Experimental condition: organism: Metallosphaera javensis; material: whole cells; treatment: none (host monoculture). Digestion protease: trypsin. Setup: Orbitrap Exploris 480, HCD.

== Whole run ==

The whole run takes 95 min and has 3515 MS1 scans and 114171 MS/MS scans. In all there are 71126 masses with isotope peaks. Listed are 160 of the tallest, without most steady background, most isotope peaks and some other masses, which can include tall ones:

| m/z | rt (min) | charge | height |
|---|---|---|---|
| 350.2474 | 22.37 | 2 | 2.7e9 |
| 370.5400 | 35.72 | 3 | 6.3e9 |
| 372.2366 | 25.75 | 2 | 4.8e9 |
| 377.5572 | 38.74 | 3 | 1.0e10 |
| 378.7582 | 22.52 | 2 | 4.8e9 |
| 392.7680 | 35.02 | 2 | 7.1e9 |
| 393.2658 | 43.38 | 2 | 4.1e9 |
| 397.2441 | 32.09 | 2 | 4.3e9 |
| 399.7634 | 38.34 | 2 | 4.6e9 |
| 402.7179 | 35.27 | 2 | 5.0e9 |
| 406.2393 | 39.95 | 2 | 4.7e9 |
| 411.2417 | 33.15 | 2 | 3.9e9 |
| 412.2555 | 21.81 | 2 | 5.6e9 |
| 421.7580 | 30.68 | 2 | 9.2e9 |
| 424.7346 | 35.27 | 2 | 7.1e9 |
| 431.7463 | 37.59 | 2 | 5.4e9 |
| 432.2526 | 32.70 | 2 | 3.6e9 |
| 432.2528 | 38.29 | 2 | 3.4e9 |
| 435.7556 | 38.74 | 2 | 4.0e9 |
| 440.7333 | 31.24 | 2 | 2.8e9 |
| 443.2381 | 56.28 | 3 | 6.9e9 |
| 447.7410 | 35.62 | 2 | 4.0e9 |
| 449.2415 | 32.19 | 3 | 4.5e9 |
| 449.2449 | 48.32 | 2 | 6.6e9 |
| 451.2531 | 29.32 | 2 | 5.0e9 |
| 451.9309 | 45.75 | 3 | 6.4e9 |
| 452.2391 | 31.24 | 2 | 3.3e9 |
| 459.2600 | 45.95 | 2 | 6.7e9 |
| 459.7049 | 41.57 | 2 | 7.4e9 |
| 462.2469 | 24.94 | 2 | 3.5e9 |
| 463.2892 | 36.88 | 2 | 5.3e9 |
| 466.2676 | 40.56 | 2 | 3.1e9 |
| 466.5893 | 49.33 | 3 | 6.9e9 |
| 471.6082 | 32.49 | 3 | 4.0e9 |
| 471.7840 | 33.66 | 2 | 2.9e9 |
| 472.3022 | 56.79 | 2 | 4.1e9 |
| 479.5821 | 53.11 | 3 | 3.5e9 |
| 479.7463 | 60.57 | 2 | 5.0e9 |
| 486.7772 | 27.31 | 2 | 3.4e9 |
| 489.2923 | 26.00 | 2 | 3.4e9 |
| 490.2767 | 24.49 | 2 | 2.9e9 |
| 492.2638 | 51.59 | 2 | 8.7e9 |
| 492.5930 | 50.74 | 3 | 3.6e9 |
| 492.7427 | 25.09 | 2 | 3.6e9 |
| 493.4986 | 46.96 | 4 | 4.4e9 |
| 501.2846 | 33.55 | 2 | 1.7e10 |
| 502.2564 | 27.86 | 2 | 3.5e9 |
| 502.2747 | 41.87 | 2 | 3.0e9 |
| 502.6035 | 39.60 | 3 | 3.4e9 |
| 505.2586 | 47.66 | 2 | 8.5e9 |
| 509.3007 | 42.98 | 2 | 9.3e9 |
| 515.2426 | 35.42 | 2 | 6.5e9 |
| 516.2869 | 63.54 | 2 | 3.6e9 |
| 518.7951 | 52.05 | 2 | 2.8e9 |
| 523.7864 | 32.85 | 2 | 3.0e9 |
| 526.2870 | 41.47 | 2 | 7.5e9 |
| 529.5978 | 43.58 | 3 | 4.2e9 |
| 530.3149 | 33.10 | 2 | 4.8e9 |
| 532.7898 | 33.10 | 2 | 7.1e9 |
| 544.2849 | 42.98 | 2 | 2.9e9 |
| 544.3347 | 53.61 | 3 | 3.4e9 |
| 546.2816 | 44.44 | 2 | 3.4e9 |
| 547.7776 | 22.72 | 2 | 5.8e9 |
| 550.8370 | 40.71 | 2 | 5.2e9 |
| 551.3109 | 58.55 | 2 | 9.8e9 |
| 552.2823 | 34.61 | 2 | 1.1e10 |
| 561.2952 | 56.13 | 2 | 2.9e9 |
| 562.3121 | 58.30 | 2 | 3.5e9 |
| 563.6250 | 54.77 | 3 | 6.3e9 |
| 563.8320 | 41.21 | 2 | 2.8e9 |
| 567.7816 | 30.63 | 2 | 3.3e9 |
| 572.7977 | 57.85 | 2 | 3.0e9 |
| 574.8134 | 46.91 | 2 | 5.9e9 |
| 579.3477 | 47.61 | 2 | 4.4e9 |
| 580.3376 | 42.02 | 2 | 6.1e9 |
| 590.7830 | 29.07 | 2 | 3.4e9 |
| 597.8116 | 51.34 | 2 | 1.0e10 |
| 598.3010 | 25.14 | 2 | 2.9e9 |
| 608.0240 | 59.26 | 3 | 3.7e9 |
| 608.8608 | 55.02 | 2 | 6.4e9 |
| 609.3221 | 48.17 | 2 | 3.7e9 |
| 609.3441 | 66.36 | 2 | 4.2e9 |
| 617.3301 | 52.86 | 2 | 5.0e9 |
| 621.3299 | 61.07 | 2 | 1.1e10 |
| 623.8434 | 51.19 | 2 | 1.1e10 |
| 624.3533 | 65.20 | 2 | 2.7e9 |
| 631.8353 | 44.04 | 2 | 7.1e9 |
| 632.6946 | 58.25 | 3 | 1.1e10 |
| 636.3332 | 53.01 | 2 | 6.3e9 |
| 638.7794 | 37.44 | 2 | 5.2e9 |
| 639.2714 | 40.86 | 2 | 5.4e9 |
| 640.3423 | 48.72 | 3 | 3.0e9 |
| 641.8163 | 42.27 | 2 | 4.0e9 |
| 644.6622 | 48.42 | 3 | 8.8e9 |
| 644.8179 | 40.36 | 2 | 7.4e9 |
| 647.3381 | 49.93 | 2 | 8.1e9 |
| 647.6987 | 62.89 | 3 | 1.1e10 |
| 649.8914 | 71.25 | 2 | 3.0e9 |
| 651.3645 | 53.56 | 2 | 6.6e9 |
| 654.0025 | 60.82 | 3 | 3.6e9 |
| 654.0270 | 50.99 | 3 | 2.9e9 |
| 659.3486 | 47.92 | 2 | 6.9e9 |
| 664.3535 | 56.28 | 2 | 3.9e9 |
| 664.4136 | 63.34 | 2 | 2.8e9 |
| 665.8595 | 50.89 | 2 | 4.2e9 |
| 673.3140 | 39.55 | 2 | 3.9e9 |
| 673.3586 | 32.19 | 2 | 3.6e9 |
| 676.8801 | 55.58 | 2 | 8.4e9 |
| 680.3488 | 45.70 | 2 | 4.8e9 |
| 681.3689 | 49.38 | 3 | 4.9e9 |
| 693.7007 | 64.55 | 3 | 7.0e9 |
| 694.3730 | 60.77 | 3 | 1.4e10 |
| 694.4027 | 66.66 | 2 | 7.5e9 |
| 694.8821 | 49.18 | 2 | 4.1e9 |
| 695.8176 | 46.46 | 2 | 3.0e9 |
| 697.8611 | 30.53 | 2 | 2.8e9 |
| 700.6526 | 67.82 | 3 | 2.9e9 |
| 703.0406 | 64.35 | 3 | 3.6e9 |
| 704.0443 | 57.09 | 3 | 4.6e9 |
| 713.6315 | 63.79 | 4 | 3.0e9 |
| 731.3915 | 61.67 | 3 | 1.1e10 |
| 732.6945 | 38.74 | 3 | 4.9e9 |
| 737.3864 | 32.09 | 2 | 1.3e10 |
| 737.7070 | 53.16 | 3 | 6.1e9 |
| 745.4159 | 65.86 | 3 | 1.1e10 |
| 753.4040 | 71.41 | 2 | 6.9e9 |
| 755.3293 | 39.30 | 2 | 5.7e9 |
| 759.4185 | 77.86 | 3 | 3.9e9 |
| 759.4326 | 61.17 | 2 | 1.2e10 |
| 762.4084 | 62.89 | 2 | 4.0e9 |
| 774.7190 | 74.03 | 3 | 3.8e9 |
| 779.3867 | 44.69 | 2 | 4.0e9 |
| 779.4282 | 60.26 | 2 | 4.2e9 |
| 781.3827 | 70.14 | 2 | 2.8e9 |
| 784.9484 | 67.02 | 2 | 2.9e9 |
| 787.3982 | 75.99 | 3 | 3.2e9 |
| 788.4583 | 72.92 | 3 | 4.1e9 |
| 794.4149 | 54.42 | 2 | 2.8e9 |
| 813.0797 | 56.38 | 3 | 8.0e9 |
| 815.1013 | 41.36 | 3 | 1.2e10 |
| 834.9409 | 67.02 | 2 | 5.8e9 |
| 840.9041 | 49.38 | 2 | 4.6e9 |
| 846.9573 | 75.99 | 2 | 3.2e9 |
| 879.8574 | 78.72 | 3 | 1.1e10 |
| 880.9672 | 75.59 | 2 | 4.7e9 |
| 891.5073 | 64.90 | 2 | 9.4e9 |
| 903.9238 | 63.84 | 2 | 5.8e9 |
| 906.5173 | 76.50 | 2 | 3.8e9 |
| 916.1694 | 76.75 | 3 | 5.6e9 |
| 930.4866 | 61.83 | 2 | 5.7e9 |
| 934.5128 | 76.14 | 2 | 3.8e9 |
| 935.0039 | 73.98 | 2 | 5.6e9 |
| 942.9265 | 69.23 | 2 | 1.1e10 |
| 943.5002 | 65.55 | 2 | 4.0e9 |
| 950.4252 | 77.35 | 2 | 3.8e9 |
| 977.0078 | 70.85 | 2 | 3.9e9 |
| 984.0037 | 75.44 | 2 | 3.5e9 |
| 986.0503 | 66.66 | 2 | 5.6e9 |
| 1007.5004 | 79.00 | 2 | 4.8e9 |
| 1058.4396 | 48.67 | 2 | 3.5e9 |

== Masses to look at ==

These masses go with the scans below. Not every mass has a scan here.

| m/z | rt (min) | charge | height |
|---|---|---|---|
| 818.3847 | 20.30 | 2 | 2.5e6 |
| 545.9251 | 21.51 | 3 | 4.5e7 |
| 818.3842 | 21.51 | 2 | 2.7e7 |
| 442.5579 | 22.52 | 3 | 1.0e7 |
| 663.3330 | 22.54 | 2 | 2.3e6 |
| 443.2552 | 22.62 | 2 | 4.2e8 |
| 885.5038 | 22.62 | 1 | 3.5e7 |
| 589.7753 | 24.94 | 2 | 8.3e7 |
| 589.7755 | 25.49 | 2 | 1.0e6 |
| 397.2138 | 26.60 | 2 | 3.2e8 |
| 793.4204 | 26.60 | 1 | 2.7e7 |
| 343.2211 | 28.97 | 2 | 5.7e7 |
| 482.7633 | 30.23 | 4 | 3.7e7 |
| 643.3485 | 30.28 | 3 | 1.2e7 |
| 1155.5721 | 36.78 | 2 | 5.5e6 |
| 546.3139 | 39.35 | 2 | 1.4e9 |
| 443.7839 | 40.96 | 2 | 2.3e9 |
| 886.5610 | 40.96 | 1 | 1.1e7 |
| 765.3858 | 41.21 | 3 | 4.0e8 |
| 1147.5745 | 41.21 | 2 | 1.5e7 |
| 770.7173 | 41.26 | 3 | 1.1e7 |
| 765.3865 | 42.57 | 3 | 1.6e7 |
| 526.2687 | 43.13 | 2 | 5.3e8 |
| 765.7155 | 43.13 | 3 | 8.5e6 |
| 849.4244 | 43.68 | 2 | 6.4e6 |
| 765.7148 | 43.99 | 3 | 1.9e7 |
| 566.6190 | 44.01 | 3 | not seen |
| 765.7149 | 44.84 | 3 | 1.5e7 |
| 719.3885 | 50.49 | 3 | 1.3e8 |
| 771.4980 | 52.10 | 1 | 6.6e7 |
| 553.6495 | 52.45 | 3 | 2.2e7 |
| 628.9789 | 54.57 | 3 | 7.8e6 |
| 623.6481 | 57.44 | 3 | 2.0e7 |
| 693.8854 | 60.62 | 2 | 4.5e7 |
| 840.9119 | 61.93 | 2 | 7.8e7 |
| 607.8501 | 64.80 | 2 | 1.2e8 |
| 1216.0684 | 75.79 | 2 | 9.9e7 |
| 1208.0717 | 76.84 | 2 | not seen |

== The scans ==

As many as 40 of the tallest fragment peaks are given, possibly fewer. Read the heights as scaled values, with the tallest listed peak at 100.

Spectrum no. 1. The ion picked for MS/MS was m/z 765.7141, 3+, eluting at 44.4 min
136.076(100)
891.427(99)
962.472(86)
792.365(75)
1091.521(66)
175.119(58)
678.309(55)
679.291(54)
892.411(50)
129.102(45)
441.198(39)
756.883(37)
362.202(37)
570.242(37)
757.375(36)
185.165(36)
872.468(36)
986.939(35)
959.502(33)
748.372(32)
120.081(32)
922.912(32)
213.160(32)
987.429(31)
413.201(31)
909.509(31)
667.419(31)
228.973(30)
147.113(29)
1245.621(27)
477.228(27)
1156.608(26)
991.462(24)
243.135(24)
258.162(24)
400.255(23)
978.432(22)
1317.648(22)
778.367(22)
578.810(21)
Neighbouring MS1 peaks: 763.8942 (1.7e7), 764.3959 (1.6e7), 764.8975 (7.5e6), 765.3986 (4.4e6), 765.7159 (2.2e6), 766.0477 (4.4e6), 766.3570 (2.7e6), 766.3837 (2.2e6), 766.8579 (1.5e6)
Suggested sequence: KGLTPAVQNYTMVNVSDN(+0.98)SGAK
Estimated confidence: 90%
Annotated peaks: 129.102 [y1-H2O], 136.076 [immonium Y], 147.113 [y1], 362.202 [y4], 400.255 [b4], 477.228 [y5], 578.810 [b11-NH3²⁺], 667.419 [b7], 679.291 [y7], 778.367 [y8], 892.411 [y9], 909.509 [b9], 991.462 [y10], 1156.608 [b11-NH3]

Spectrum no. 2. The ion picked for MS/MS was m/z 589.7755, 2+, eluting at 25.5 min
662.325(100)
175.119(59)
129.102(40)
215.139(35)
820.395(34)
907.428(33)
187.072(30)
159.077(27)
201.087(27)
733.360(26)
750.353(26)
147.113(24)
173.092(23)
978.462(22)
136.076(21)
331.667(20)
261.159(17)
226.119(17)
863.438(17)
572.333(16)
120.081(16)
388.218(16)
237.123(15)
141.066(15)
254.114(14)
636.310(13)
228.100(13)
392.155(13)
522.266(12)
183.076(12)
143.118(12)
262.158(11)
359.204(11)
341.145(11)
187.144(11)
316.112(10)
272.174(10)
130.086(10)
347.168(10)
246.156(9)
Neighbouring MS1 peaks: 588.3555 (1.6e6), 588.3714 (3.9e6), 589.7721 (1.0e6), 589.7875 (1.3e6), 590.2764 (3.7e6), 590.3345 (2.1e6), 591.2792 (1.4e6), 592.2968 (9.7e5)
Suggested sequence: EAASSAPAFGDR
Estimated confidence: 99%
Annotated peaks: 120.081 [immonium F], 141.066 [internal AS-H2O], 159.077 [internal AS], 173.092 [a2], 175.119 [y1], 183.076 [b2-H2O], 201.087 [b2], 254.114 [b3-H2O], 331.667 [y6²⁺], 341.145 [b4-H2O], 347.168 [y3], 662.325 [y6], 733.360 [y7], 820.395 [y8], 907.428 [y9], 978.462 [y10]

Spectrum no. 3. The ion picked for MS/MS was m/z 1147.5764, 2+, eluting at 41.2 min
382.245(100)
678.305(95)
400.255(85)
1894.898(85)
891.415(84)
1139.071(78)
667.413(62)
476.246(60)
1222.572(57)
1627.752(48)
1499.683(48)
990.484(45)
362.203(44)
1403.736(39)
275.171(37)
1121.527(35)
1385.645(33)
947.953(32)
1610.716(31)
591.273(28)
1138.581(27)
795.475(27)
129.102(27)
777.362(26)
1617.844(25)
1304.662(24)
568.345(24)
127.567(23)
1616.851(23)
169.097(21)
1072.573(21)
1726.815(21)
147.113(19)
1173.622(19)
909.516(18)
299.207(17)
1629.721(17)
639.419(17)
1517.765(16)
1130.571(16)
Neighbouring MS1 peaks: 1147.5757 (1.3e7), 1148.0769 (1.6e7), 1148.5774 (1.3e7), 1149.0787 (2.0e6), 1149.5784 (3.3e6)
Relative to scan 1, the neutral mass is about 0.98 Da lighter. Recurring here: that scan's b4, b7, b9, y1 and y4. Shifted by that mass: scan 1's y5 to 476.246, y7 to 678.305, y9 to 891.415, y10 to 990.484.
Suggested sequence: KGLTPAVQNYTMVNVSDNSGAK
Estimated confidence: 99%
Annotated peaks: 129.102 [y1-H2O], 147.113 [y1], 169.097 [b2-NH3], 275.171 [y3], 299.207 [b3], 362.203 [y4], 382.245 [b4-H2O], 400.255 [b4], 476.246 [y5], 568.345 [b6], 591.273 [y6], 639.419 [a7], 667.413 [b7], 678.305 [y7], 795.475 [b8], 891.415 [y9], 909.516 [b9], 947.953 [y18²⁺], 990.484 [y10], 1072.573 [b10], 1121.527 [y11], 1138.581 [parent-H2O²⁺], 1139.071 [parent-NH3²⁺], 1173.622 [b11], 1222.572 [y12], 1304.662 [b12], 1385.645 [y13], 1403.736 [b13], 1499.683 [y14], 1517.765 [b14], 1610.716 [y15-NH3], 1616.851 [b15], 1617.844 [b15 M+1], 1726.815 [y16], 1894.898 [y18]

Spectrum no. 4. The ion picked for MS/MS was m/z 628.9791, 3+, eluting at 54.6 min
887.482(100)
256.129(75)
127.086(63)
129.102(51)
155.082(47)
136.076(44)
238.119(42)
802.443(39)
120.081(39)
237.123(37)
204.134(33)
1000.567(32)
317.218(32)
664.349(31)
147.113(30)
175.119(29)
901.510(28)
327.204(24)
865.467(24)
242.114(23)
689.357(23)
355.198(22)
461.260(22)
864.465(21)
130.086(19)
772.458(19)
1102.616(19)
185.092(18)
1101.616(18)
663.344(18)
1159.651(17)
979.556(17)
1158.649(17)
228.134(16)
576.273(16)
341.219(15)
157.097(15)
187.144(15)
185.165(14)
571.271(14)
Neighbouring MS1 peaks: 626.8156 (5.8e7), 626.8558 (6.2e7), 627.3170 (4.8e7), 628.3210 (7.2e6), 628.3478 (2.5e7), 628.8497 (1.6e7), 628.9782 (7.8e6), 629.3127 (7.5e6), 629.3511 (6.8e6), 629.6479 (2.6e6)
Suggested sequence: M(+15.99)GEDSTKLQDIVELYK
Estimated confidence: 50%
Annotated peaks: 129.102 [y1-H2O], 130.086 [y1-NH3], 136.076 [immonium Y], 147.113 [y1], 1102.616 [y9-H2O]

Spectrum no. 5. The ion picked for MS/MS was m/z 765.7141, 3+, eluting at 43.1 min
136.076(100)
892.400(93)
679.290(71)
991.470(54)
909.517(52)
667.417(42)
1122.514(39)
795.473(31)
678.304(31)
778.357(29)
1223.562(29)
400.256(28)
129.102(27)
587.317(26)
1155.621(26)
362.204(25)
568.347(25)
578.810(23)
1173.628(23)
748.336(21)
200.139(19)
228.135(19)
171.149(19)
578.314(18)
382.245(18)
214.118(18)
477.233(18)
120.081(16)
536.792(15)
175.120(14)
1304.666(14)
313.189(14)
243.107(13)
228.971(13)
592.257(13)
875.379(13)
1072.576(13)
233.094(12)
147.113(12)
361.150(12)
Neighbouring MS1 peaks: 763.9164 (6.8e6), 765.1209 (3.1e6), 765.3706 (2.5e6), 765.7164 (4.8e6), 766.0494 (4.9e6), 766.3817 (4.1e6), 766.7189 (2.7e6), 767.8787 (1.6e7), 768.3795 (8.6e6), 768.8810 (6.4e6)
Same precursor as scan 1. Recurring here: that scan's b9, y1, y4, y5, y7, y8, y9 and y10.
Suggested sequence: KGLTPAVQNYTMVNVSDN(+0.98)SGAK
Estimated confidence: 99%
Annotated peaks: 129.102 [y1-H2O], 136.076 [immonium Y], 147.113 [y1], 200.139 [y2-H2O], 214.118 [internal VN], 228.135 [internal VQ], 233.094 [internal TM], 243.107 [internal QN], 313.189 [internal VNV], 362.204 [y4], 382.245 [b4-H2O], 400.256 [b4], 477.233 [y5], 536.792 [b10²⁺], 568.347 [b6], 578.314 [b11-H2O²⁺], 578.810 [b11-NH3²⁺], 587.317 [b11²⁺], 592.257 [y6], 667.417 [b7], 679.290 [y7], 778.357 [y8], 795.473 [b8], 875.379 [y9-NH3], 892.400 [y9], 909.517 [b9], 991.470 [y10], 1072.576 [b10], 1122.514 [y11], 1155.621 [b11-H2O], 1173.628 [b11], 1223.562 [y12], 1304.666 [b12]

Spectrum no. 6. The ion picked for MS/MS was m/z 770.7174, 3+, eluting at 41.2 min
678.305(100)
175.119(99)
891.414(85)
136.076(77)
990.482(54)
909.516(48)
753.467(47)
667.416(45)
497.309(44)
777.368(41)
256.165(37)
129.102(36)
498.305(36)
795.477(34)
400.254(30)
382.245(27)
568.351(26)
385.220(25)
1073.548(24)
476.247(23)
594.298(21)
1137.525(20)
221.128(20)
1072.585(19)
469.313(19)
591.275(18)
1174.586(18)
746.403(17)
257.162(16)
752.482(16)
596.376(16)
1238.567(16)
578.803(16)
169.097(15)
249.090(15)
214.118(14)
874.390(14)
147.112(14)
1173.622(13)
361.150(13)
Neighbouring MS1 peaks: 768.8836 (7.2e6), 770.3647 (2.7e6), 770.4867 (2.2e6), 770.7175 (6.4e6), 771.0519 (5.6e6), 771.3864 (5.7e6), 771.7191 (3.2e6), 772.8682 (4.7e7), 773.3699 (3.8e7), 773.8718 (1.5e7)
Relative to scan 3, the neutral mass is about 15.99 Da heavier. The peaks in common include scan 3's b10, b11, y1, y5, y6, y7, y9 and y10. Shifted by that mass: that scan's y11 to 1137.525, y12 to 1238.567.
Suggested sequence: KGLTPAVQNYTM(+15.99)VNVSDNSGAK
Estimated confidence: 99%
Annotated peaks: 129.102 [y1-H2O], 136.076 [immonium Y], 147.112 [y1], 169.097 [b2-NH3], 214.118 [internal VN], 249.090 [internal TM(+15.99)], 257.162 [y3-H2O], 382.245 [b4-H2O], 400.254 [b4], 469.313 [a5], 476.247 [y5], 497.309 [b5], 568.351 [b6], 578.803 [b11-NH3²⁺], 591.275 [y6], 667.416 [b7], 678.305 [y7], 777.368 [y8], 795.477 [b8], 874.390 [y9-NH3], 891.414 [y9], 909.516 [b9], 990.482 [y10], 1072.585 [b10], 1137.525 [y11], 1173.622 [b11], 1238.567 [y12]

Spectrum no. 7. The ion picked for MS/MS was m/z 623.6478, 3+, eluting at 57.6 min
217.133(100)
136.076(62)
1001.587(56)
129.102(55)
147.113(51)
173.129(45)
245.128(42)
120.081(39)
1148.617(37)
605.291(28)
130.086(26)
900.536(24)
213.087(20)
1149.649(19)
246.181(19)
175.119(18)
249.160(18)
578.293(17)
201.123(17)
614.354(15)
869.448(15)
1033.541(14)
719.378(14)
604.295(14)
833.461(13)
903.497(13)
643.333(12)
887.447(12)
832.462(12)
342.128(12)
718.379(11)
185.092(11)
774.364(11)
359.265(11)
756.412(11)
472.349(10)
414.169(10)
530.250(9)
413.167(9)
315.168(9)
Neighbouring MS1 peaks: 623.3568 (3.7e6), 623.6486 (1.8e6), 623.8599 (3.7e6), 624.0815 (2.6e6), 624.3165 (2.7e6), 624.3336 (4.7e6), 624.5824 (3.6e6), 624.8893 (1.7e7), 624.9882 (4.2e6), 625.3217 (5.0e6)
Suggested sequence: MGEDSTKLQDIVELYK
Estimated confidence: 60%
Annotated peaks: 129.102 [y1-H2O], 130.086 [y1-NH3], 136.076 [immonium Y], 147.113 [y1], 869.448 [y15²⁺]

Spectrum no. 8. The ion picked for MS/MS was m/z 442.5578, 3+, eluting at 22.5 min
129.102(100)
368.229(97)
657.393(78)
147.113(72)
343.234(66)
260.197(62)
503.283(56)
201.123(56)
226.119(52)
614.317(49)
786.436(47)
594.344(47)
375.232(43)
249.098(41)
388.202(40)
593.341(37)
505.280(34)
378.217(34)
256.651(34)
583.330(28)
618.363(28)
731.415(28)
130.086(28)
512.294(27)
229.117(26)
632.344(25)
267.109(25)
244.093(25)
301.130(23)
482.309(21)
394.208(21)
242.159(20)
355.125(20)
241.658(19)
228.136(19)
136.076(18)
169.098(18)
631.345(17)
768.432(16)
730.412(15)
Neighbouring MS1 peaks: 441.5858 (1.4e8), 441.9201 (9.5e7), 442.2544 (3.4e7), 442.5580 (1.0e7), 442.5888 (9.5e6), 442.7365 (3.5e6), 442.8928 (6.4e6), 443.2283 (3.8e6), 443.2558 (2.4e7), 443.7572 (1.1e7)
Suggested sequence: YHEEALAHLSR
Estimated confidence: 90%
Annotated peaks: 136.076 [immonium Y], 256.651 [y4²⁺], 301.130 [b2], 375.232 [y3], 388.202 [y10³⁺], 512.294 [y4], 583.330 [y5]
Another precursor seems to contribute: KAPAPQVQGADLK/3 at m/z 441.59, with 147.113 [y1], 260.197 [y2], 368.229 [b4], 503.283 [y5], 593.341 [b6], 631.345 [y6], 730.412 [y7]

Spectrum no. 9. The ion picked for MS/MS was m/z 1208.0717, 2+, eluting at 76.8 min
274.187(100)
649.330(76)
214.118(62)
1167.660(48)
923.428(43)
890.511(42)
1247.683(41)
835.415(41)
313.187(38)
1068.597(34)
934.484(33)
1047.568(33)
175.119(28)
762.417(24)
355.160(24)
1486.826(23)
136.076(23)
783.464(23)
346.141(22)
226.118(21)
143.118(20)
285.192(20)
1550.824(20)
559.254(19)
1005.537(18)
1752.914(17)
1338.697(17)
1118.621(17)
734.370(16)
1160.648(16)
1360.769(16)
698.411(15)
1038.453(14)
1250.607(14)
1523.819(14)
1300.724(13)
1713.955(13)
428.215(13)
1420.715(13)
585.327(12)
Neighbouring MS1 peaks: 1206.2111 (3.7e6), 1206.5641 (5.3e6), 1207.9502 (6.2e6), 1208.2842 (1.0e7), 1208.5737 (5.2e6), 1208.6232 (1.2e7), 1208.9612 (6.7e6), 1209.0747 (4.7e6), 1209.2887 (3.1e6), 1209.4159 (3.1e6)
Suggested sequence: MFADPFNTAGLVIDPTMNEGFK
Estimated confidence: 60%
Annotated peaks: 923.428 [y8], 1038.453 [y9], 1250.607 [y11], 1420.715 [y13]

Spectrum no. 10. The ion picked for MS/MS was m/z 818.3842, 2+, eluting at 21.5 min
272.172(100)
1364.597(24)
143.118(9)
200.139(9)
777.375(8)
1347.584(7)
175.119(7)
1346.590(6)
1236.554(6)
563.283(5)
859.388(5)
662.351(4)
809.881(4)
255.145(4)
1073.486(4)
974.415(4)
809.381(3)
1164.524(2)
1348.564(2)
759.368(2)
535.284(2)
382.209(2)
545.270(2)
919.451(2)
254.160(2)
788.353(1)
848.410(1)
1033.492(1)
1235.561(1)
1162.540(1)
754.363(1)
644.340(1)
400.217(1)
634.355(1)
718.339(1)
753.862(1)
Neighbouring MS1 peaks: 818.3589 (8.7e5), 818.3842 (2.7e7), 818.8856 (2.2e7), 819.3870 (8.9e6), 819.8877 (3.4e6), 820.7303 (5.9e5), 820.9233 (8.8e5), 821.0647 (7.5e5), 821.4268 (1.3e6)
Suggested sequence: no confident match

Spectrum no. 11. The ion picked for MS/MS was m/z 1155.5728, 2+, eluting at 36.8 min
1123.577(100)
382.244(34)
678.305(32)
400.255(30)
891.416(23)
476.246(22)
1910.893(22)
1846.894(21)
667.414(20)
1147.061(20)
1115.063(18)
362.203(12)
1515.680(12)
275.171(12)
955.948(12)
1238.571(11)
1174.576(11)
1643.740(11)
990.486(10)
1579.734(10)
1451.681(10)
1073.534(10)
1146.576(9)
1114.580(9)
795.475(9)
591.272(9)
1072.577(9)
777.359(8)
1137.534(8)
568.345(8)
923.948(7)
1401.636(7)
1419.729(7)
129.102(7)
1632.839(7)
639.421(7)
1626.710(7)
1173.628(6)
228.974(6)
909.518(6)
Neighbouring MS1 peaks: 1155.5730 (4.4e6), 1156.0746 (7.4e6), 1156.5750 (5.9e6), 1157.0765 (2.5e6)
The same neutral mass as scan 6, in a different charge state, but 4 min earlier. The peaks in common include scan 6's b10, b11, y5, y6, y7, y9, y10 and y12.
Suggested sequence: KGLTPAVQNYTM(+15.99)VNVSDNSGAK
Estimated confidence: 99%
Annotated peaks: 129.102 [y1-H2O], 275.171 [y3], 362.203 [y4], 382.244 [b4-H2O], 400.255 [b4], 476.246 [y5], 568.345 [b6], 591.272 [y6], 639.421 [a7], 667.414 [b7], 678.305 [y7], 795.475 [b8], 891.416 [y9], 909.518 [b9], 923.948 [y18-CH4SO²⁺], 955.948 [y18²⁺], 990.486 [y10], 1072.577 [b10], 1123.577 [parent-CH4SO²⁺], 1146.576 [parent-H2O²⁺], 1147.061 [parent-NH3²⁺], 1173.628 [b11], 1174.576 [y12-CH4SO], 1238.571 [y12], 1401.636 [y13], 1419.729 [b13], 1451.681 [y14-CH4SO], 1515.680 [y14], 1579.734 [y15-CH4SO], 1626.710 [y15-NH3], 1632.839 [b15], 1643.740 [y15], 1846.894 [y18-CH4SO], 1910.893 [y18]

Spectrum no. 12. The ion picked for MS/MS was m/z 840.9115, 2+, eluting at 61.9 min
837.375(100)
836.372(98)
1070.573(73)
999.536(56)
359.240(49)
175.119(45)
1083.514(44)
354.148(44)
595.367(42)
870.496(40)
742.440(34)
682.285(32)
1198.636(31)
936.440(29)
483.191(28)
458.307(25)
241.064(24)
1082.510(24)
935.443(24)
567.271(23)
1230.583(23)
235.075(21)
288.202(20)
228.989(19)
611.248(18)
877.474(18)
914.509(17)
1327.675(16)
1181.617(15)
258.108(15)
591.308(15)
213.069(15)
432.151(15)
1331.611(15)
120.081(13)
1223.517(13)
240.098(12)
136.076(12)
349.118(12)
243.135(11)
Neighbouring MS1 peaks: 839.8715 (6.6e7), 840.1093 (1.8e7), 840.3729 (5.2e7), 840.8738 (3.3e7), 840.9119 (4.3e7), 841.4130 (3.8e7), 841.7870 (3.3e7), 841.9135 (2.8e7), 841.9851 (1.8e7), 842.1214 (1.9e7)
Suggested sequence: C(+39.99)PIEQAEQFHVALR
Estimated confidence: 75%
Annotated peaks: 120.081 [immonium F], 175.119 [y1], 213.069 [a2], 240.098 [internal EQ-H2O], 241.064 [b2], 243.135 [internal IE], 258.108 [internal EQ], 288.202 [y2], 354.148 [b3], 359.240 [y3], 458.307 [y4], 483.191 [b4], 591.308 [y10-NH3²⁺], 595.367 [y5], 611.248 [b5], 682.285 [b6], 742.440 [y6], 870.496 [y7], 999.536 [y8], 1070.573 [y9], 1198.636 [y10], 1223.517 [b10], 1327.675 [y11]

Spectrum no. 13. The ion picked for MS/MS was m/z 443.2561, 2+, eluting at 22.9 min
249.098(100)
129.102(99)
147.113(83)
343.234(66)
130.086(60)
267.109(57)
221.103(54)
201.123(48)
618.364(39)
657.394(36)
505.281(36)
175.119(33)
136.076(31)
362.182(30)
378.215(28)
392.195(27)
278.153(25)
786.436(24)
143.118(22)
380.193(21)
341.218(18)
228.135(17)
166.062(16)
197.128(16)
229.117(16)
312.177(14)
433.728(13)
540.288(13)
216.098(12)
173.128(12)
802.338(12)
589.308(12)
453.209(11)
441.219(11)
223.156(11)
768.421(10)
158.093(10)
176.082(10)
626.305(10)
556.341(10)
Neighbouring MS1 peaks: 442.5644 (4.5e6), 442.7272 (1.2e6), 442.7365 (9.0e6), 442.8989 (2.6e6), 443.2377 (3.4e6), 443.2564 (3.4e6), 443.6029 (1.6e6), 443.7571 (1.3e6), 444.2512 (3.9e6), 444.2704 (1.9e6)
Suggested sequence: VETNVPVK
Estimated confidence: 90%
Annotated peaks: 129.102 [y1-H2O], 130.086 [y1-NH3], 147.113 [y1], 201.123 [a2], 229.117 [b2], 343.234 [y3], 556.341 [y5], 657.394 [y6], 768.421 [y7-H2O], 786.436 [y7]
Another precursor seems to contribute: EHILNMK/2 at m/z 442.74, with 267.109 [b2], 278.153 [y2], 380.193 [b3], 392.195 [y3], 505.281 [y4], 618.364 [y5]

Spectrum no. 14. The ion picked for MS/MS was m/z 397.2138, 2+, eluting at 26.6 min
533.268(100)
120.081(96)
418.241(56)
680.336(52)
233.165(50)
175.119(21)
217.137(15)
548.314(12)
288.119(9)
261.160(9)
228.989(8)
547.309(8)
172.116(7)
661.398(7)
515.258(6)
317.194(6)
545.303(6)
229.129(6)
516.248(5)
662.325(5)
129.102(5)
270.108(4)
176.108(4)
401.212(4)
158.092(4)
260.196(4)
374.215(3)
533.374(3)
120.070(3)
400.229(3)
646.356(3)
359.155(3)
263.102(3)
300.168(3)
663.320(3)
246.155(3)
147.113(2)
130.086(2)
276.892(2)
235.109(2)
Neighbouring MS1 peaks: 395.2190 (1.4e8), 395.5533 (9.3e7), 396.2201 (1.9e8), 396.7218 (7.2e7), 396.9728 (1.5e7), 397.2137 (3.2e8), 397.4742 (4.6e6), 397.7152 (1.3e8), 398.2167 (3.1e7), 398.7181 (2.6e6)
Suggested sequence: LFDTAAR
Estimated confidence: 99%
Annotated peaks: 120.081 [immonium F], 158.092 [y1-NH3], 175.119 [y1], 229.129 [y2-NH3], 233.165 [a2], 235.109 [internal FD-CO], 246.155 [y2], 261.160 [b2], 263.102 [internal FD], 270.108 [internal DTA-H2O], 288.119 [internal DTA], 300.168 [y3-NH3], 317.194 [y3], 359.155 [internal DTAA], 400.229 [y4-H2O], 401.212 [y4-NH3], 418.241 [y4], 515.258 [y5-H2O], 533.268 [y5], 662.325 [y6-H2O], 680.336 [y6]

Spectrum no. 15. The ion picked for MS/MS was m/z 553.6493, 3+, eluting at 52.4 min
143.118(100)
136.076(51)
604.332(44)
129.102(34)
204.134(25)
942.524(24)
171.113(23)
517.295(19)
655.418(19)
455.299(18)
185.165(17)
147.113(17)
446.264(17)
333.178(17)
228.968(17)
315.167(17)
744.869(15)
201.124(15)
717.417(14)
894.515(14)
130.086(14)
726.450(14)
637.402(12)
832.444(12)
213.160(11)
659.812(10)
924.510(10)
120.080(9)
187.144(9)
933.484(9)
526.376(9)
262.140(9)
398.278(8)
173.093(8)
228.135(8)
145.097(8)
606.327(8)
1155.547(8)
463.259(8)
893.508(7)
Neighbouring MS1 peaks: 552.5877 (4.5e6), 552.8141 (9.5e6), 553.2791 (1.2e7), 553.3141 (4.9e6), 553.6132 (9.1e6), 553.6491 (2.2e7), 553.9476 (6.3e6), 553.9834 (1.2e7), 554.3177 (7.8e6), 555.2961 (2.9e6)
Suggested sequence: KGVLGVTATDLSALEGK
Estimated confidence: 99%
Annotated peaks: 129.102 [y1-H2O], 130.086 [y1-NH3], 143.118 [internal LG-CO], 145.097 [internal TA-CO], 147.113 [y1], 171.113 [internal LG], 173.093 [internal TA], 185.165 [internal VL-CO], 201.124 [internal VT], 204.134 [y2], 213.160 [internal VL], 315.167 [y3-H2O], 333.178 [y3], 398.278 [b4], 446.264 [y4], 455.299 [b5], 463.259 [b10-NH3²⁺], 517.295 [y5], 604.332 [y6], 637.402 [b7-H2O], 655.418 [b7], 717.417 [y7], 726.450 [b8], 832.444 [y8], 924.510 [b10-H2O], 933.484 [y9], 942.524 [b10]

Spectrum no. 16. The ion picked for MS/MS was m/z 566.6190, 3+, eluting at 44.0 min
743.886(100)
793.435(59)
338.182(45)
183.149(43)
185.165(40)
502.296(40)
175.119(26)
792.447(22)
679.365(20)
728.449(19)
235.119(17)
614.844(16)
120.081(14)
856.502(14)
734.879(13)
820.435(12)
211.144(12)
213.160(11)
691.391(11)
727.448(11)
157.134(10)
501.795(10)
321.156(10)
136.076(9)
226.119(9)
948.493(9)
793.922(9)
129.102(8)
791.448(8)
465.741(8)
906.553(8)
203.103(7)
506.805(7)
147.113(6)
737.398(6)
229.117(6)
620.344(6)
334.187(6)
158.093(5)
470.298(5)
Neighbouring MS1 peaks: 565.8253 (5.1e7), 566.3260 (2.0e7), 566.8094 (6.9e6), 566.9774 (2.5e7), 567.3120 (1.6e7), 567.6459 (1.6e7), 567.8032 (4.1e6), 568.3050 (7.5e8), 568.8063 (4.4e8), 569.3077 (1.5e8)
Suggested sequence: C(+57.02)PIEQAEQFHVALR
Estimated confidence: 60%
Annotated peaks: 120.081 [immonium F], 158.093 [y1-NH3], 175.119 [y1]

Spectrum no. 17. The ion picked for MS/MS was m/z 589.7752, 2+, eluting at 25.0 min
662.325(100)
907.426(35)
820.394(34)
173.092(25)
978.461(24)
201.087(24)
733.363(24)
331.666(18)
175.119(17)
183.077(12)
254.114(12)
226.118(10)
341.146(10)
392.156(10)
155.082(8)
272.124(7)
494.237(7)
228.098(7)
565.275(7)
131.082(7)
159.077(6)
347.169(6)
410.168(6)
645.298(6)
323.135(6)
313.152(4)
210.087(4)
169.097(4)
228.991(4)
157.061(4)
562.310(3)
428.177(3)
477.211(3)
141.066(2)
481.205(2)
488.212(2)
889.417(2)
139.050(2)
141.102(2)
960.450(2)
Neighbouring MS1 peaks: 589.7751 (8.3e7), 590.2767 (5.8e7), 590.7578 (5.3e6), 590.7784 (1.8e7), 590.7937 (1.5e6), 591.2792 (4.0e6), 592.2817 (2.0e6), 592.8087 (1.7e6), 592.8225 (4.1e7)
The same precursor as scan 2. The peaks in common include that scan's y1, y3, y6, y6²⁺, y7, y8, y9 and y10.
Suggested sequence: EAASSAPAFGDR
Estimated confidence: 99%
Annotated peaks: 131.082 [internal AS-CO], 141.066 [internal AS-H2O], 141.102 [internal AP-CO], 159.077 [internal AS], 169.097 [internal AP], 173.092 [a2], 175.119 [y1], 183.077 [b2-H2O], 201.087 [b2], 254.114 [b3-H2O], 272.124 [b3], 331.666 [y6²⁺], 341.146 [b4-H2O], 347.169 [y3], 428.177 [b5-H2O], 477.211 [y4-NH3], 488.212 [internal PAFGD], 494.237 [y4], 565.275 [y5], 645.298 [y6-NH3], 662.325 [y6], 733.363 [y7], 820.394 [y8], 907.426 [y9], 960.450 [y10-H2O], 978.461 [y10]

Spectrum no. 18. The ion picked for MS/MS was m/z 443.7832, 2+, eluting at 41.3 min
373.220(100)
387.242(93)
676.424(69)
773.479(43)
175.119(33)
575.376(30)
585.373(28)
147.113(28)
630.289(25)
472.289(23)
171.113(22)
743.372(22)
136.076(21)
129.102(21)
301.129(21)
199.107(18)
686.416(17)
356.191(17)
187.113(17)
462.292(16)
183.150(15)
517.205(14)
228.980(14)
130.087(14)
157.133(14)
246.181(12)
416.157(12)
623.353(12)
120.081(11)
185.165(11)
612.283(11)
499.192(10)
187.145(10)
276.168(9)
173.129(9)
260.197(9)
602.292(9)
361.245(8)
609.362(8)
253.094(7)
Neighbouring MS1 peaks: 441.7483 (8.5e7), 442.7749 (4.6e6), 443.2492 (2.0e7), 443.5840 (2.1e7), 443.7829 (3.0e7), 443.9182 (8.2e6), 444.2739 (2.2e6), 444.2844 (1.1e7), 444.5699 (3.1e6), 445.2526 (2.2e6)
Suggested sequence: LPTLTTLK
Estimated confidence: 99%
Annotated peaks: 129.102 [y1-H2O], 130.087 [y1-NH3], 147.113 [y1], 183.150 [a2], 260.197 [y2], 361.245 [y3], 387.242 [y7²⁺], 462.292 [y4], 575.376 [y5], 609.362 [b6-H2O], 676.424 [y6], 773.479 [y7]

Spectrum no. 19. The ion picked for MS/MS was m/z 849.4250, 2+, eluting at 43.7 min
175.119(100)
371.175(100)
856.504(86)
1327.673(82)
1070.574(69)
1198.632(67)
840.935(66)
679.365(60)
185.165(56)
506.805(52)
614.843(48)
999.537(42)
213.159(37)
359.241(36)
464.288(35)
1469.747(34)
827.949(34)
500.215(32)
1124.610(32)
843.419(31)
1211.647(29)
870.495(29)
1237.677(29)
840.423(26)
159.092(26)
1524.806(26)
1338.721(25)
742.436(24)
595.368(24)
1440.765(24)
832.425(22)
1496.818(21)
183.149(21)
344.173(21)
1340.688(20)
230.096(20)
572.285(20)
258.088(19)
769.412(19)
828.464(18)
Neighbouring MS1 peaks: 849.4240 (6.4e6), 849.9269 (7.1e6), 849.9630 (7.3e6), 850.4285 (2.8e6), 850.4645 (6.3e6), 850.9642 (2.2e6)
Suggested sequence: C(+57.02)PIEQAEQFHVALR
Estimated confidence: 99%
Annotated peaks: 175.119 [y1], 230.096 [a2], 258.088 [b2], 359.241 [y3], 371.175 [b3], 500.215 [b4], 595.368 [y5], 742.436 [y6], 769.412 [y13²⁺], 840.423 [parent-H2O²⁺], 870.495 [y7], 999.537 [y8], 1070.574 [y9], 1198.632 [y10], 1327.673 [y11], 1440.765 [y12]

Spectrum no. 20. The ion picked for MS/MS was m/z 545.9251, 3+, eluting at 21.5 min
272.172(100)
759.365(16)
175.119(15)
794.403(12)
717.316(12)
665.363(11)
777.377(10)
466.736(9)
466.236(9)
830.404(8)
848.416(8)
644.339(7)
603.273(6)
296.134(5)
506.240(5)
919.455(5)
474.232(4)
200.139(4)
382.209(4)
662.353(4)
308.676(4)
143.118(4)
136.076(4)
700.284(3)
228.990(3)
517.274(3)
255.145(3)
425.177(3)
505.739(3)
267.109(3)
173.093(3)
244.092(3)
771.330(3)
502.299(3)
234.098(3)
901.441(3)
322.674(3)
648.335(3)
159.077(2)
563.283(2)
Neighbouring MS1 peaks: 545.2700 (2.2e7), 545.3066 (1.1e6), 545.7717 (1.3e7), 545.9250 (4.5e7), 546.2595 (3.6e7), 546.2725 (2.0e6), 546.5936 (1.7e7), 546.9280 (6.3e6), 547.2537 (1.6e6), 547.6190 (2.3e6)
Suggested sequence: EAGK(+14.02)YVDAANESDPR
Estimated confidence: 65%
Other candidates: E(+14.02)AGKYVDAANESDPR [20%]
These differ only in where the modification sits.
Annotated peaks for the leading candidate: 136.076 [immonium Y], 173.093 [a2], 175.119 [y1], 200.139 [internal GK(+14.02)], 244.092 [internal NE], 255.145 [y2-NH3], 272.172 [y2], 322.674 [b6-H2O²⁺], 382.209 [b4-H2O], 474.232 [y4], 563.283 [b5], 603.273 [y5], 644.339 [b6-H2O], 662.353 [b6], 700.284 [y6-NH3], 717.316 [y6], 759.365 [b7-H2O], 771.330 [y7-NH3], 777.377 [b7], 830.404 [b8-H2O], 848.416 [b8], 901.441 [b9-H2O], 919.455 [b9]

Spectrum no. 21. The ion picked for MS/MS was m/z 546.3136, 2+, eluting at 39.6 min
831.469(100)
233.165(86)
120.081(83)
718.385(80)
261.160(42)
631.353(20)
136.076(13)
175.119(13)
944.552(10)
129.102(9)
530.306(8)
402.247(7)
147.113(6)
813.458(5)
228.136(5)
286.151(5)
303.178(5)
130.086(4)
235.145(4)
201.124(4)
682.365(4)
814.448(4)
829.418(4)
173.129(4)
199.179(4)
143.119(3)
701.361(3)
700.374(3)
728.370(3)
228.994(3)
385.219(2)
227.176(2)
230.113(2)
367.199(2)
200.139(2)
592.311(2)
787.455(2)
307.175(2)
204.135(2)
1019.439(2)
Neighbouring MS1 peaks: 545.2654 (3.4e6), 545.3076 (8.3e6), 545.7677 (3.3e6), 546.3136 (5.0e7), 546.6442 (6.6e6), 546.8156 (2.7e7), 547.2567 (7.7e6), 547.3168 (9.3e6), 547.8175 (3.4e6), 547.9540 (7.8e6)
Suggested sequence: FLLSTQVQR
Estimated confidence: 99%
Annotated peaks: 120.081 [immonium F], 173.129 [internal LS-CO], 175.119 [y1], 199.179 [internal LL-CO], 200.139 [internal QV-CO], 201.124 [internal LS], 227.176 [internal LL], 228.136 [internal QV], 230.113 [internal TQ], 233.165 [a2], 261.160 [b2], 286.151 [y2-NH3], 303.178 [y2], 307.175 [y5-H2O²⁺], 385.219 [y3-NH3], 402.247 [y3], 530.306 [y4], 631.353 [y5], 700.374 [y6-H2O], 701.361 [y6-NH3], 718.385 [y6], 813.458 [y7-H2O], 814.448 [y7-NH3], 831.469 [y7], 944.552 [y8]

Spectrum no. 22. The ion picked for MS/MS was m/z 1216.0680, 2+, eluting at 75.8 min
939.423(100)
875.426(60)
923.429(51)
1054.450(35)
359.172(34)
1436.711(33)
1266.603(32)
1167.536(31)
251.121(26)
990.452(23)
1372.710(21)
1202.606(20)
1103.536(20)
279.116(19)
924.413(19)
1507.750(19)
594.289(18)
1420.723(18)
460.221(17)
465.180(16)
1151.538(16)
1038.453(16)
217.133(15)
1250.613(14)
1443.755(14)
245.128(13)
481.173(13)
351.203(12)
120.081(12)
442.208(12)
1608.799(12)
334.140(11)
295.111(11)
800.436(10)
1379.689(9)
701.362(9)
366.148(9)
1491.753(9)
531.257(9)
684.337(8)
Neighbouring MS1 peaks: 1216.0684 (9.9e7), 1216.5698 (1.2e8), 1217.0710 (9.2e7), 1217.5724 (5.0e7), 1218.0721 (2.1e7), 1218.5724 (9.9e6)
Suggested sequence: MFADPFNTAGLVIDPTM(+15.99)NEGFK
Estimated confidence: 98%
Annotated peaks: 120.081 [immonium F], 217.133 [internal PF-CO], 245.128 [internal PF], 251.121 [a2], 279.116 [b2], 334.140 [internal FAD], 351.203 [y3], 359.172 [internal PFN], 460.221 [internal PFNT], 465.180 [b4], 531.257 [internal PFNTA], 594.289 [y5], 875.426 [y8-CH4SO], 939.423 [y8], 990.452 [y9-CH4SO], 1054.450 [y9], 1103.536 [y10-CH4SO], 1167.536 [y10], 1202.606 [y11-CH4SO], 1266.603 [y11], 1372.710 [y13-CH4SO], 1379.689 [y12], 1436.711 [y13], 1443.755 [y14-CH4SO], 1507.750 [y14], 1608.799 [y15]

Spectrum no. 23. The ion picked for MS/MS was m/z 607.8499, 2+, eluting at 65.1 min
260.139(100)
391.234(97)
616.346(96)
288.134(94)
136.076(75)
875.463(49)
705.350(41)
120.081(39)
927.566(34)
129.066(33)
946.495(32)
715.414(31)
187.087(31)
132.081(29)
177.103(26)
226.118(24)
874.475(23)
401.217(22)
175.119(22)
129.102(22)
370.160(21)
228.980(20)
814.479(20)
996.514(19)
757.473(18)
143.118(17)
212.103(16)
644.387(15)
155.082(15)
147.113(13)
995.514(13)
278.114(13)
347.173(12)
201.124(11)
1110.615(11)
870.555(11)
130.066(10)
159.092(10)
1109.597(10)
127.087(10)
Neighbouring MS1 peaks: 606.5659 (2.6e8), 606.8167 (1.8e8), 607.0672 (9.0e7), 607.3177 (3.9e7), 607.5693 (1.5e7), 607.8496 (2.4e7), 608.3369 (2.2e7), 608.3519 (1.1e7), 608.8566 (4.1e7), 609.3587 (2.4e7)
Suggested sequence: TWLVVPQPFK
Estimated confidence: 99%
Annotated peaks: 120.081 [immonium F], 129.102 [y1-H2O], 147.113 [y1], 159.092 [immonium W], 226.118 [internal PQ], 260.139 [a2], 288.134 [b2], 391.234 [y3], 401.217 [b3], 616.346 [y5], 715.414 [y6], 814.479 [y7], 927.566 [y8]

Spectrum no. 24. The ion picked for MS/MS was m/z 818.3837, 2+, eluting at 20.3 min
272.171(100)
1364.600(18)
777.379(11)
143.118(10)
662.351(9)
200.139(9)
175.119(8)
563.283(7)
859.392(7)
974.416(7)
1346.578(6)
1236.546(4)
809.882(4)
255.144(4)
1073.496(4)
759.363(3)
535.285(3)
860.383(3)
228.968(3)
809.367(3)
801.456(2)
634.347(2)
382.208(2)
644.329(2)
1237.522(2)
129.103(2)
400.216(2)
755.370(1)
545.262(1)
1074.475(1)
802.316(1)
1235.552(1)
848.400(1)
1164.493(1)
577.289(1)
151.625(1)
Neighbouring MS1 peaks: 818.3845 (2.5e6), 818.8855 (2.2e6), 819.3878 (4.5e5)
Suggested sequence: EAGK(+14.02)YVDAANESDPR
Estimated confidence: 70%
Other candidates: E(+14.02)AGKYVDAANESDPR [20%]
These differ only in where the modification sits.
Annotated peaks for the leading candidate: 175.119 [y1], 200.139 [internal GK(+14.02)], 255.144 [y2-NH3], 272.171 [y2], 382.208 [b4-H2O], 400.216 [b4], 535.285 [a5], 563.283 [b5], 662.351 [b6], 759.363 [b7-H2O], 777.379 [b7], 859.392 [y8], 974.416 [y9], 1073.496 [y10], 1236.546 [y11], 1346.578 [b13-H2O], 1364.600 [b13]

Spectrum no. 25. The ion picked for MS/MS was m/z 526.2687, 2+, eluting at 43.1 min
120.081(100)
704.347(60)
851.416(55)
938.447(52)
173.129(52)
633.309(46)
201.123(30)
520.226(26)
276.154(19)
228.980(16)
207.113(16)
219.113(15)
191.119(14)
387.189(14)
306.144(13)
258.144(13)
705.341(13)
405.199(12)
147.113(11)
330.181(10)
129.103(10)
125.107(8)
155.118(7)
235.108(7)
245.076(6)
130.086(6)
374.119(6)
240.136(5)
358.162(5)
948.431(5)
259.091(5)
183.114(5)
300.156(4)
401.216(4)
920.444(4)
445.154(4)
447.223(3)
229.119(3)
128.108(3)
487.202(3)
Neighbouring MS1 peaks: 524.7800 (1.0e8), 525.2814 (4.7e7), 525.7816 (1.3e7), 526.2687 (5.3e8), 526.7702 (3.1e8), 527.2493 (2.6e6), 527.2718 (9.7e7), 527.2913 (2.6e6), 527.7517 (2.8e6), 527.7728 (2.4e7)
Suggested sequence: LSFALDEEK
Estimated confidence: 99%
Annotated peaks: 120.081 [immonium F], 129.103 [y1-H2O], 130.086 [y1-NH3], 147.113 [y1], 173.129 [a2], 183.114 [b2-H2O], 191.119 [internal FA-CO], 201.123 [b2], 207.113 [internal SF-CO], 219.113 [internal FA], 229.119 [internal LD], 235.108 [internal SF], 245.076 [internal DE], 258.144 [y2-H2O], 259.091 [internal EE], 276.154 [y2], 300.156 [internal ALD], 306.144 [internal SFA], 330.181 [b3-H2O], 358.162 [internal LDE], 374.119 [internal DEE], 387.189 [y3-H2O], 401.216 [b4-H2O], 405.199 [y3], 447.223 [internal FALD], 487.202 [internal LDEE], 520.226 [y4], 633.309 [y5], 704.347 [y6], 851.416 [y7], 920.444 [y8-H2O], 938.447 [y8]

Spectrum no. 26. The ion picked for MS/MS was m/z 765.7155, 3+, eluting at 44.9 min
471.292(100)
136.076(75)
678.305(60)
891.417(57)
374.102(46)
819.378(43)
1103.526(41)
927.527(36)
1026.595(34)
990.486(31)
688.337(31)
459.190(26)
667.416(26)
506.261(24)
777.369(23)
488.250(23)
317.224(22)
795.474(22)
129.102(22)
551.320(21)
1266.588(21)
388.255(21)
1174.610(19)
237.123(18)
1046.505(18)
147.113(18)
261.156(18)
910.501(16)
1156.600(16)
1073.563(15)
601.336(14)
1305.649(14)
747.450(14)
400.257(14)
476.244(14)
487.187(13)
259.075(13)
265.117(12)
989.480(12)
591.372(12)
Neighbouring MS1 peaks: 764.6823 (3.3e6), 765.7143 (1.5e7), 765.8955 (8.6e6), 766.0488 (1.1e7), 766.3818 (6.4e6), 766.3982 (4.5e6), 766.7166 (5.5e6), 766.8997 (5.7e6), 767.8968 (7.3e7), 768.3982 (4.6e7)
Same precursor as scan 1 and at about the same time. A modification may sit on another residue here, which would move the fragments between the two sites. The peaks in common include scan 1's b4, b7 and y1.
Suggested sequence: KGLTPAVQN(+0.98)YTMVNVSDNSGAK
Estimated confidence: 95%
Annotated peaks: 129.102 [y1-H2O], 136.076 [immonium Y], 147.113 [y1], 237.123 [internal YT-CO], 265.117 [internal YT], 400.257 [b4], 476.244 [y5], 551.320 [b6-NH3], 667.416 [b7], 678.305 [y7], 777.369 [y8], 795.474 [b8], 891.417 [y9], 910.501 [b9], 990.486 [y10], 1046.505 [y20-H2O²⁺], 1073.563 [b10], 1103.526 [y11-H2O], 1156.600 [b11-H2O], 1174.610 [b11], 1305.649 [b12]

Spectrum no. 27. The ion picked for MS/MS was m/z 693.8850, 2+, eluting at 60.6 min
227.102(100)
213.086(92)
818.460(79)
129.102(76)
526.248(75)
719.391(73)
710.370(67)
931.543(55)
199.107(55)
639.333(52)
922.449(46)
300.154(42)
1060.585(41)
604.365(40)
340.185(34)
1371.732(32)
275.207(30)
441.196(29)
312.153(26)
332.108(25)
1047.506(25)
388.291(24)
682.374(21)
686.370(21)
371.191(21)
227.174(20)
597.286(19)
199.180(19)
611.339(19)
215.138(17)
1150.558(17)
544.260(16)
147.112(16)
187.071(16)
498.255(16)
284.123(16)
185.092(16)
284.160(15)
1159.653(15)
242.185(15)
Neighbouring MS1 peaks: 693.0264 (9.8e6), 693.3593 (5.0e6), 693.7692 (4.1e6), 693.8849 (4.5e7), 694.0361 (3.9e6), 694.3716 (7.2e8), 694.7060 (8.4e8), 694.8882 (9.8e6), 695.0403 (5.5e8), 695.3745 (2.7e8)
Suggested sequence: IIIPFTEPSDVR
Estimated confidence: 40%
Annotated peaks: 199.180 [a2], 227.174 [b2], 1047.506 [y9]

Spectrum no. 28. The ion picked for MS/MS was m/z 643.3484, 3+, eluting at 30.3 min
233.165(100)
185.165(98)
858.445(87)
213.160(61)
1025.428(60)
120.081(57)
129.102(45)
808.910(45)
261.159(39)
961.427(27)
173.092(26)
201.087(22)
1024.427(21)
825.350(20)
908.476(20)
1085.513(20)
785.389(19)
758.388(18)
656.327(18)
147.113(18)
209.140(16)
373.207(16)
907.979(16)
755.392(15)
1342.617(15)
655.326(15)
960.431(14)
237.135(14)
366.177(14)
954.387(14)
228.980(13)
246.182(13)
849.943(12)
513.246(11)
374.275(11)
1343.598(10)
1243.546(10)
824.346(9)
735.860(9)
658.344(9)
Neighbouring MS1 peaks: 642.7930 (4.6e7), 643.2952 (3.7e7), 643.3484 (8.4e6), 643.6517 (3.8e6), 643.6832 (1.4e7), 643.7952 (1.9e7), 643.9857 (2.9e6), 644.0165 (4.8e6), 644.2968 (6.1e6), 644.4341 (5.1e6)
Suggested sequence: IVVTAEIRPSEDEDKVK
Estimated confidence: 99%
Annotated peaks: 129.102 [y1-H2O], 147.113 [y1], 185.165 [a2], 213.160 [b2], 246.182 [y2], 374.275 [y3], 658.344 [y11²⁺], 758.388 [y13²⁺], 808.910 [y14²⁺], 858.445 [y15²⁺], 907.979 [y16²⁺], 908.476 [y16²⁺ M+1]

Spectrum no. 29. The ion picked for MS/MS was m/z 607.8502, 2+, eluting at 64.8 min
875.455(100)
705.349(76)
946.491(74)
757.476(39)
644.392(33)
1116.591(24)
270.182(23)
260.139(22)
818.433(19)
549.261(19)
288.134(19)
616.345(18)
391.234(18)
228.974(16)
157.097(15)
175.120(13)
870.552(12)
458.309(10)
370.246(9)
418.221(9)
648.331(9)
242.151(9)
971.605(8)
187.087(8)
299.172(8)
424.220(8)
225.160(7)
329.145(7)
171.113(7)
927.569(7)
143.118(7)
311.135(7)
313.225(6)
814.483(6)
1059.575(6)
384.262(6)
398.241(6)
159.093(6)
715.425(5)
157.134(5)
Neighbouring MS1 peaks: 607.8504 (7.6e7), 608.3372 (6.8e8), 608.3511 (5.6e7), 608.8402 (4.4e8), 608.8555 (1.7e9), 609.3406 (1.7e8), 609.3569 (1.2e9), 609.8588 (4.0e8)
Same precursor as scan 23 and at about the same time. The peaks in common include scan 23's b2, y3, y5, y7 and y8.
Suggested sequence: TWLVVPQPFK
Estimated confidence: 90%
Annotated peaks: 159.093 [immonium W], 260.139 [a2], 288.134 [b2], 391.234 [y3], 616.345 [y5], 814.483 [y7], 927.569 [y8]
Another precursor seems to contribute: VGLAGLGVMGWR/2 at m/z 608.34, with 157.097 [b2], 175.120 [y1], 270.182 [b3], 398.241 [b5], 418.221 [y3], 549.261 [y4], 648.331 [y5], 705.349 [y6], 818.433 [y7], 875.455 [y8], 946.491 [y9], 1059.575 [y10]

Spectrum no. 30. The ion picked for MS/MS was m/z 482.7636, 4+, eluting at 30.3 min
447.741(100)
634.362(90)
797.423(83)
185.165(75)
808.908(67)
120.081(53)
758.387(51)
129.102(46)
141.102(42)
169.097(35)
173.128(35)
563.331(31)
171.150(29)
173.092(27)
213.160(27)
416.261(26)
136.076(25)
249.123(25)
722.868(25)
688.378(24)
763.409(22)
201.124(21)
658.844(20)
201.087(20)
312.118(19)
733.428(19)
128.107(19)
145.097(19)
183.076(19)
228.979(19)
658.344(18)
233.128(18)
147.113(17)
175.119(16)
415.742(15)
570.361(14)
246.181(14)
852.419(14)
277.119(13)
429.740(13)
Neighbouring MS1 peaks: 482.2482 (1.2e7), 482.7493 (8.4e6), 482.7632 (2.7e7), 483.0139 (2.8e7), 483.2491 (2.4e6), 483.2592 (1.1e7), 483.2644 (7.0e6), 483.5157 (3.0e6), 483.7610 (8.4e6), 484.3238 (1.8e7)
Same neutral mass as scan 28, in a different charge state and at about the same time. Shared peaks include that scan's b2, y1, y2, y11²⁺, y13²⁺ and y14²⁺.
Suggested sequence: IVVTAEIRPSEDEDKVK
Estimated confidence: 90%
Annotated peaks: 129.102 [y1-H2O], 147.113 [y1], 185.165 [a2], 213.160 [b2], 246.181 [y2], 658.344 [y11²⁺], 658.844 [y11²⁺ M+1], 722.868 [y12²⁺], 758.387 [y13²⁺], 808.908 [y14²⁺]

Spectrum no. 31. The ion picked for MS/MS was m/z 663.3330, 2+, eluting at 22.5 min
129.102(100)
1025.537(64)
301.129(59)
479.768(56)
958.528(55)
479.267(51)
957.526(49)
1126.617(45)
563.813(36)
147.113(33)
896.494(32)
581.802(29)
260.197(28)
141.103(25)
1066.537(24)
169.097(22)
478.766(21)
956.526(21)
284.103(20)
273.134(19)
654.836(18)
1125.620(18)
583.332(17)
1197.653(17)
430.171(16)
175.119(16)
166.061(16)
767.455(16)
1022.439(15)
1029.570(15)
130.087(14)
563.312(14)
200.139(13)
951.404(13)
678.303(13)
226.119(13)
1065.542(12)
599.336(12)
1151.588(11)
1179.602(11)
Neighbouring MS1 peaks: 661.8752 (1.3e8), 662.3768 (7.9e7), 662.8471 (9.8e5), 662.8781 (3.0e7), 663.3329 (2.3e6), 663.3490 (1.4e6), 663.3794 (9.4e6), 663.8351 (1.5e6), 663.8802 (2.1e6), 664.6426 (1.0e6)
Suggested sequence: YHEEALAHLSR
Estimated confidence: 99%
Annotated peaks: 175.119 [y1], 273.134 [a2], 301.129 [b2], 430.171 [b3], 581.802 [y10²⁺], 583.332 [y5], 767.455 [y7], 896.494 [y8], 1025.537 [y9]

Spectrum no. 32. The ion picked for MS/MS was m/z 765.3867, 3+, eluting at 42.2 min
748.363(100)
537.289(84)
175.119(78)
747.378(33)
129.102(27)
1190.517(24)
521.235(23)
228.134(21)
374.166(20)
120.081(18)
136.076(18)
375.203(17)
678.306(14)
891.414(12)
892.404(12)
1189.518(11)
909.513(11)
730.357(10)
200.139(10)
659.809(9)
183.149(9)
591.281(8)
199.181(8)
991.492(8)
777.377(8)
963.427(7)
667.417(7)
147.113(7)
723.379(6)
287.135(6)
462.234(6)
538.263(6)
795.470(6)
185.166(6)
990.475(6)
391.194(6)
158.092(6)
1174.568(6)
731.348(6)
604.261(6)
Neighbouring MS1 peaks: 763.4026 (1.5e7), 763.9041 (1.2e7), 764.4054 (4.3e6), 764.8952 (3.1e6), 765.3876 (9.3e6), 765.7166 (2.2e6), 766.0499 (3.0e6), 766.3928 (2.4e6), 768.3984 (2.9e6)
The same neutral mass as scan 3, at another charge. The peaks in common include scan 3's b7, b8, b9, y1, y6, y7, y9 and y10.
Suggested sequence: KGLTPAVQNYTMVNVSDNSGAK
Estimated confidence: 90%
Annotated peaks: 129.102 [y1-H2O], 136.076 [immonium Y], 147.113 [y1], 200.139 [y2-H2O], 287.135 [y6-H2O²⁺], 591.281 [y6], 667.417 [b7], 678.306 [y7], 777.377 [y8], 795.470 [b8], 891.414 [y9], 909.513 [b9], 990.475 [y10]

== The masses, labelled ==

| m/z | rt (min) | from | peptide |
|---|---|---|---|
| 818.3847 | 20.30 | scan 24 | EAGK(+14.02)YVDAANESDPR (site uncertain) |
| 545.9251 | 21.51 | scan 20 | EAGK(+14.02)YVDAANESDPR (site uncertain) |
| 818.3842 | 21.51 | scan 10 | not assigned |
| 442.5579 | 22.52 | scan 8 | YHEEALAHLSR |
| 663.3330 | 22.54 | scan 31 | YHEEALAHLSR |
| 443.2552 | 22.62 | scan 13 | VETNVPVK |
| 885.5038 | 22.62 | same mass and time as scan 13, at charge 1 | VETNVPVK |
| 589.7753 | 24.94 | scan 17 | EAASSAPAFGDR |
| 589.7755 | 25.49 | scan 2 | EAASSAPAFGDR |
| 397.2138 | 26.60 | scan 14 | LFDTAAR |
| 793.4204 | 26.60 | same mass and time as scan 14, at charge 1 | LFDTAAR |
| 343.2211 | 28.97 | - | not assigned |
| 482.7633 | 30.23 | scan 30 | IVVTAEIRPSEDEDKVK |
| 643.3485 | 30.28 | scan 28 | IVVTAEIRPSEDEDKVK |
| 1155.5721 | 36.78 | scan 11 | KGLTPAVQNYTM(+15.99)VNVSDNSGAK |
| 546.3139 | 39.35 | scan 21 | FLLSTQVQR |
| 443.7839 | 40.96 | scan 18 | LPTLTTLK |
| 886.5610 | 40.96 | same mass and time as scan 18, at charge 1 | LPTLTTLK |
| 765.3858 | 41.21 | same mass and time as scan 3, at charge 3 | KGLTPAVQNYTMVNVSDNSGAK |
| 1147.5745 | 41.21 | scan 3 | KGLTPAVQNYTMVNVSDNSGAK |
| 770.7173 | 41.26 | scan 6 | KGLTPAVQNYTM(+15.99)VNVSDNSGAK |
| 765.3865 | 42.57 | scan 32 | KGLTPAVQNYTMVNVSDNSGAK |
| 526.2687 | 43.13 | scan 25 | LSFALDEEK |
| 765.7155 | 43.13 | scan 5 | KGLTPAVQNYTMVNVSDN(+0.98)SGAK |
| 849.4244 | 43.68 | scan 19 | C(+57.02)PIEQAEQFHVALR |
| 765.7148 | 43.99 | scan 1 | KGLTPAVQNYTMVNVSDN(+0.98)SGAK |
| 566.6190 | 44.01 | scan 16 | C(+57.02)PIEQAEQFHVALR (uncertain) |
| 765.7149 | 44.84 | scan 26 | KGLTPAVQN(+0.98)YTMVNVSDNSGAK |
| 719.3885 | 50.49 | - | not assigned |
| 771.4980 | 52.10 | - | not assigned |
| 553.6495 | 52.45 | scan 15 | KGVLGVTATDLSALEGK |
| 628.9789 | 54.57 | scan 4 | M(+15.99)GEDSTKLQDIVELYK (uncertain) |
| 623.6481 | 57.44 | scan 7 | MGEDSTKLQDIVELYK (uncertain) |
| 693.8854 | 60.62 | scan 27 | IIIPFTEPSDVR (only a guess) |
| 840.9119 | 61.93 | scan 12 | C(+39.99)PIEQAEQFHVALR (uncertain) |
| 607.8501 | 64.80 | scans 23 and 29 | TWLVVPQPFK |
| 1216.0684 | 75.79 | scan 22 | MFADPFNTAGLVIDPTM(+15.99)NEGFK |
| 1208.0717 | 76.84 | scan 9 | MFADPFNTAGLVIDPTMNEGFK (uncertain) |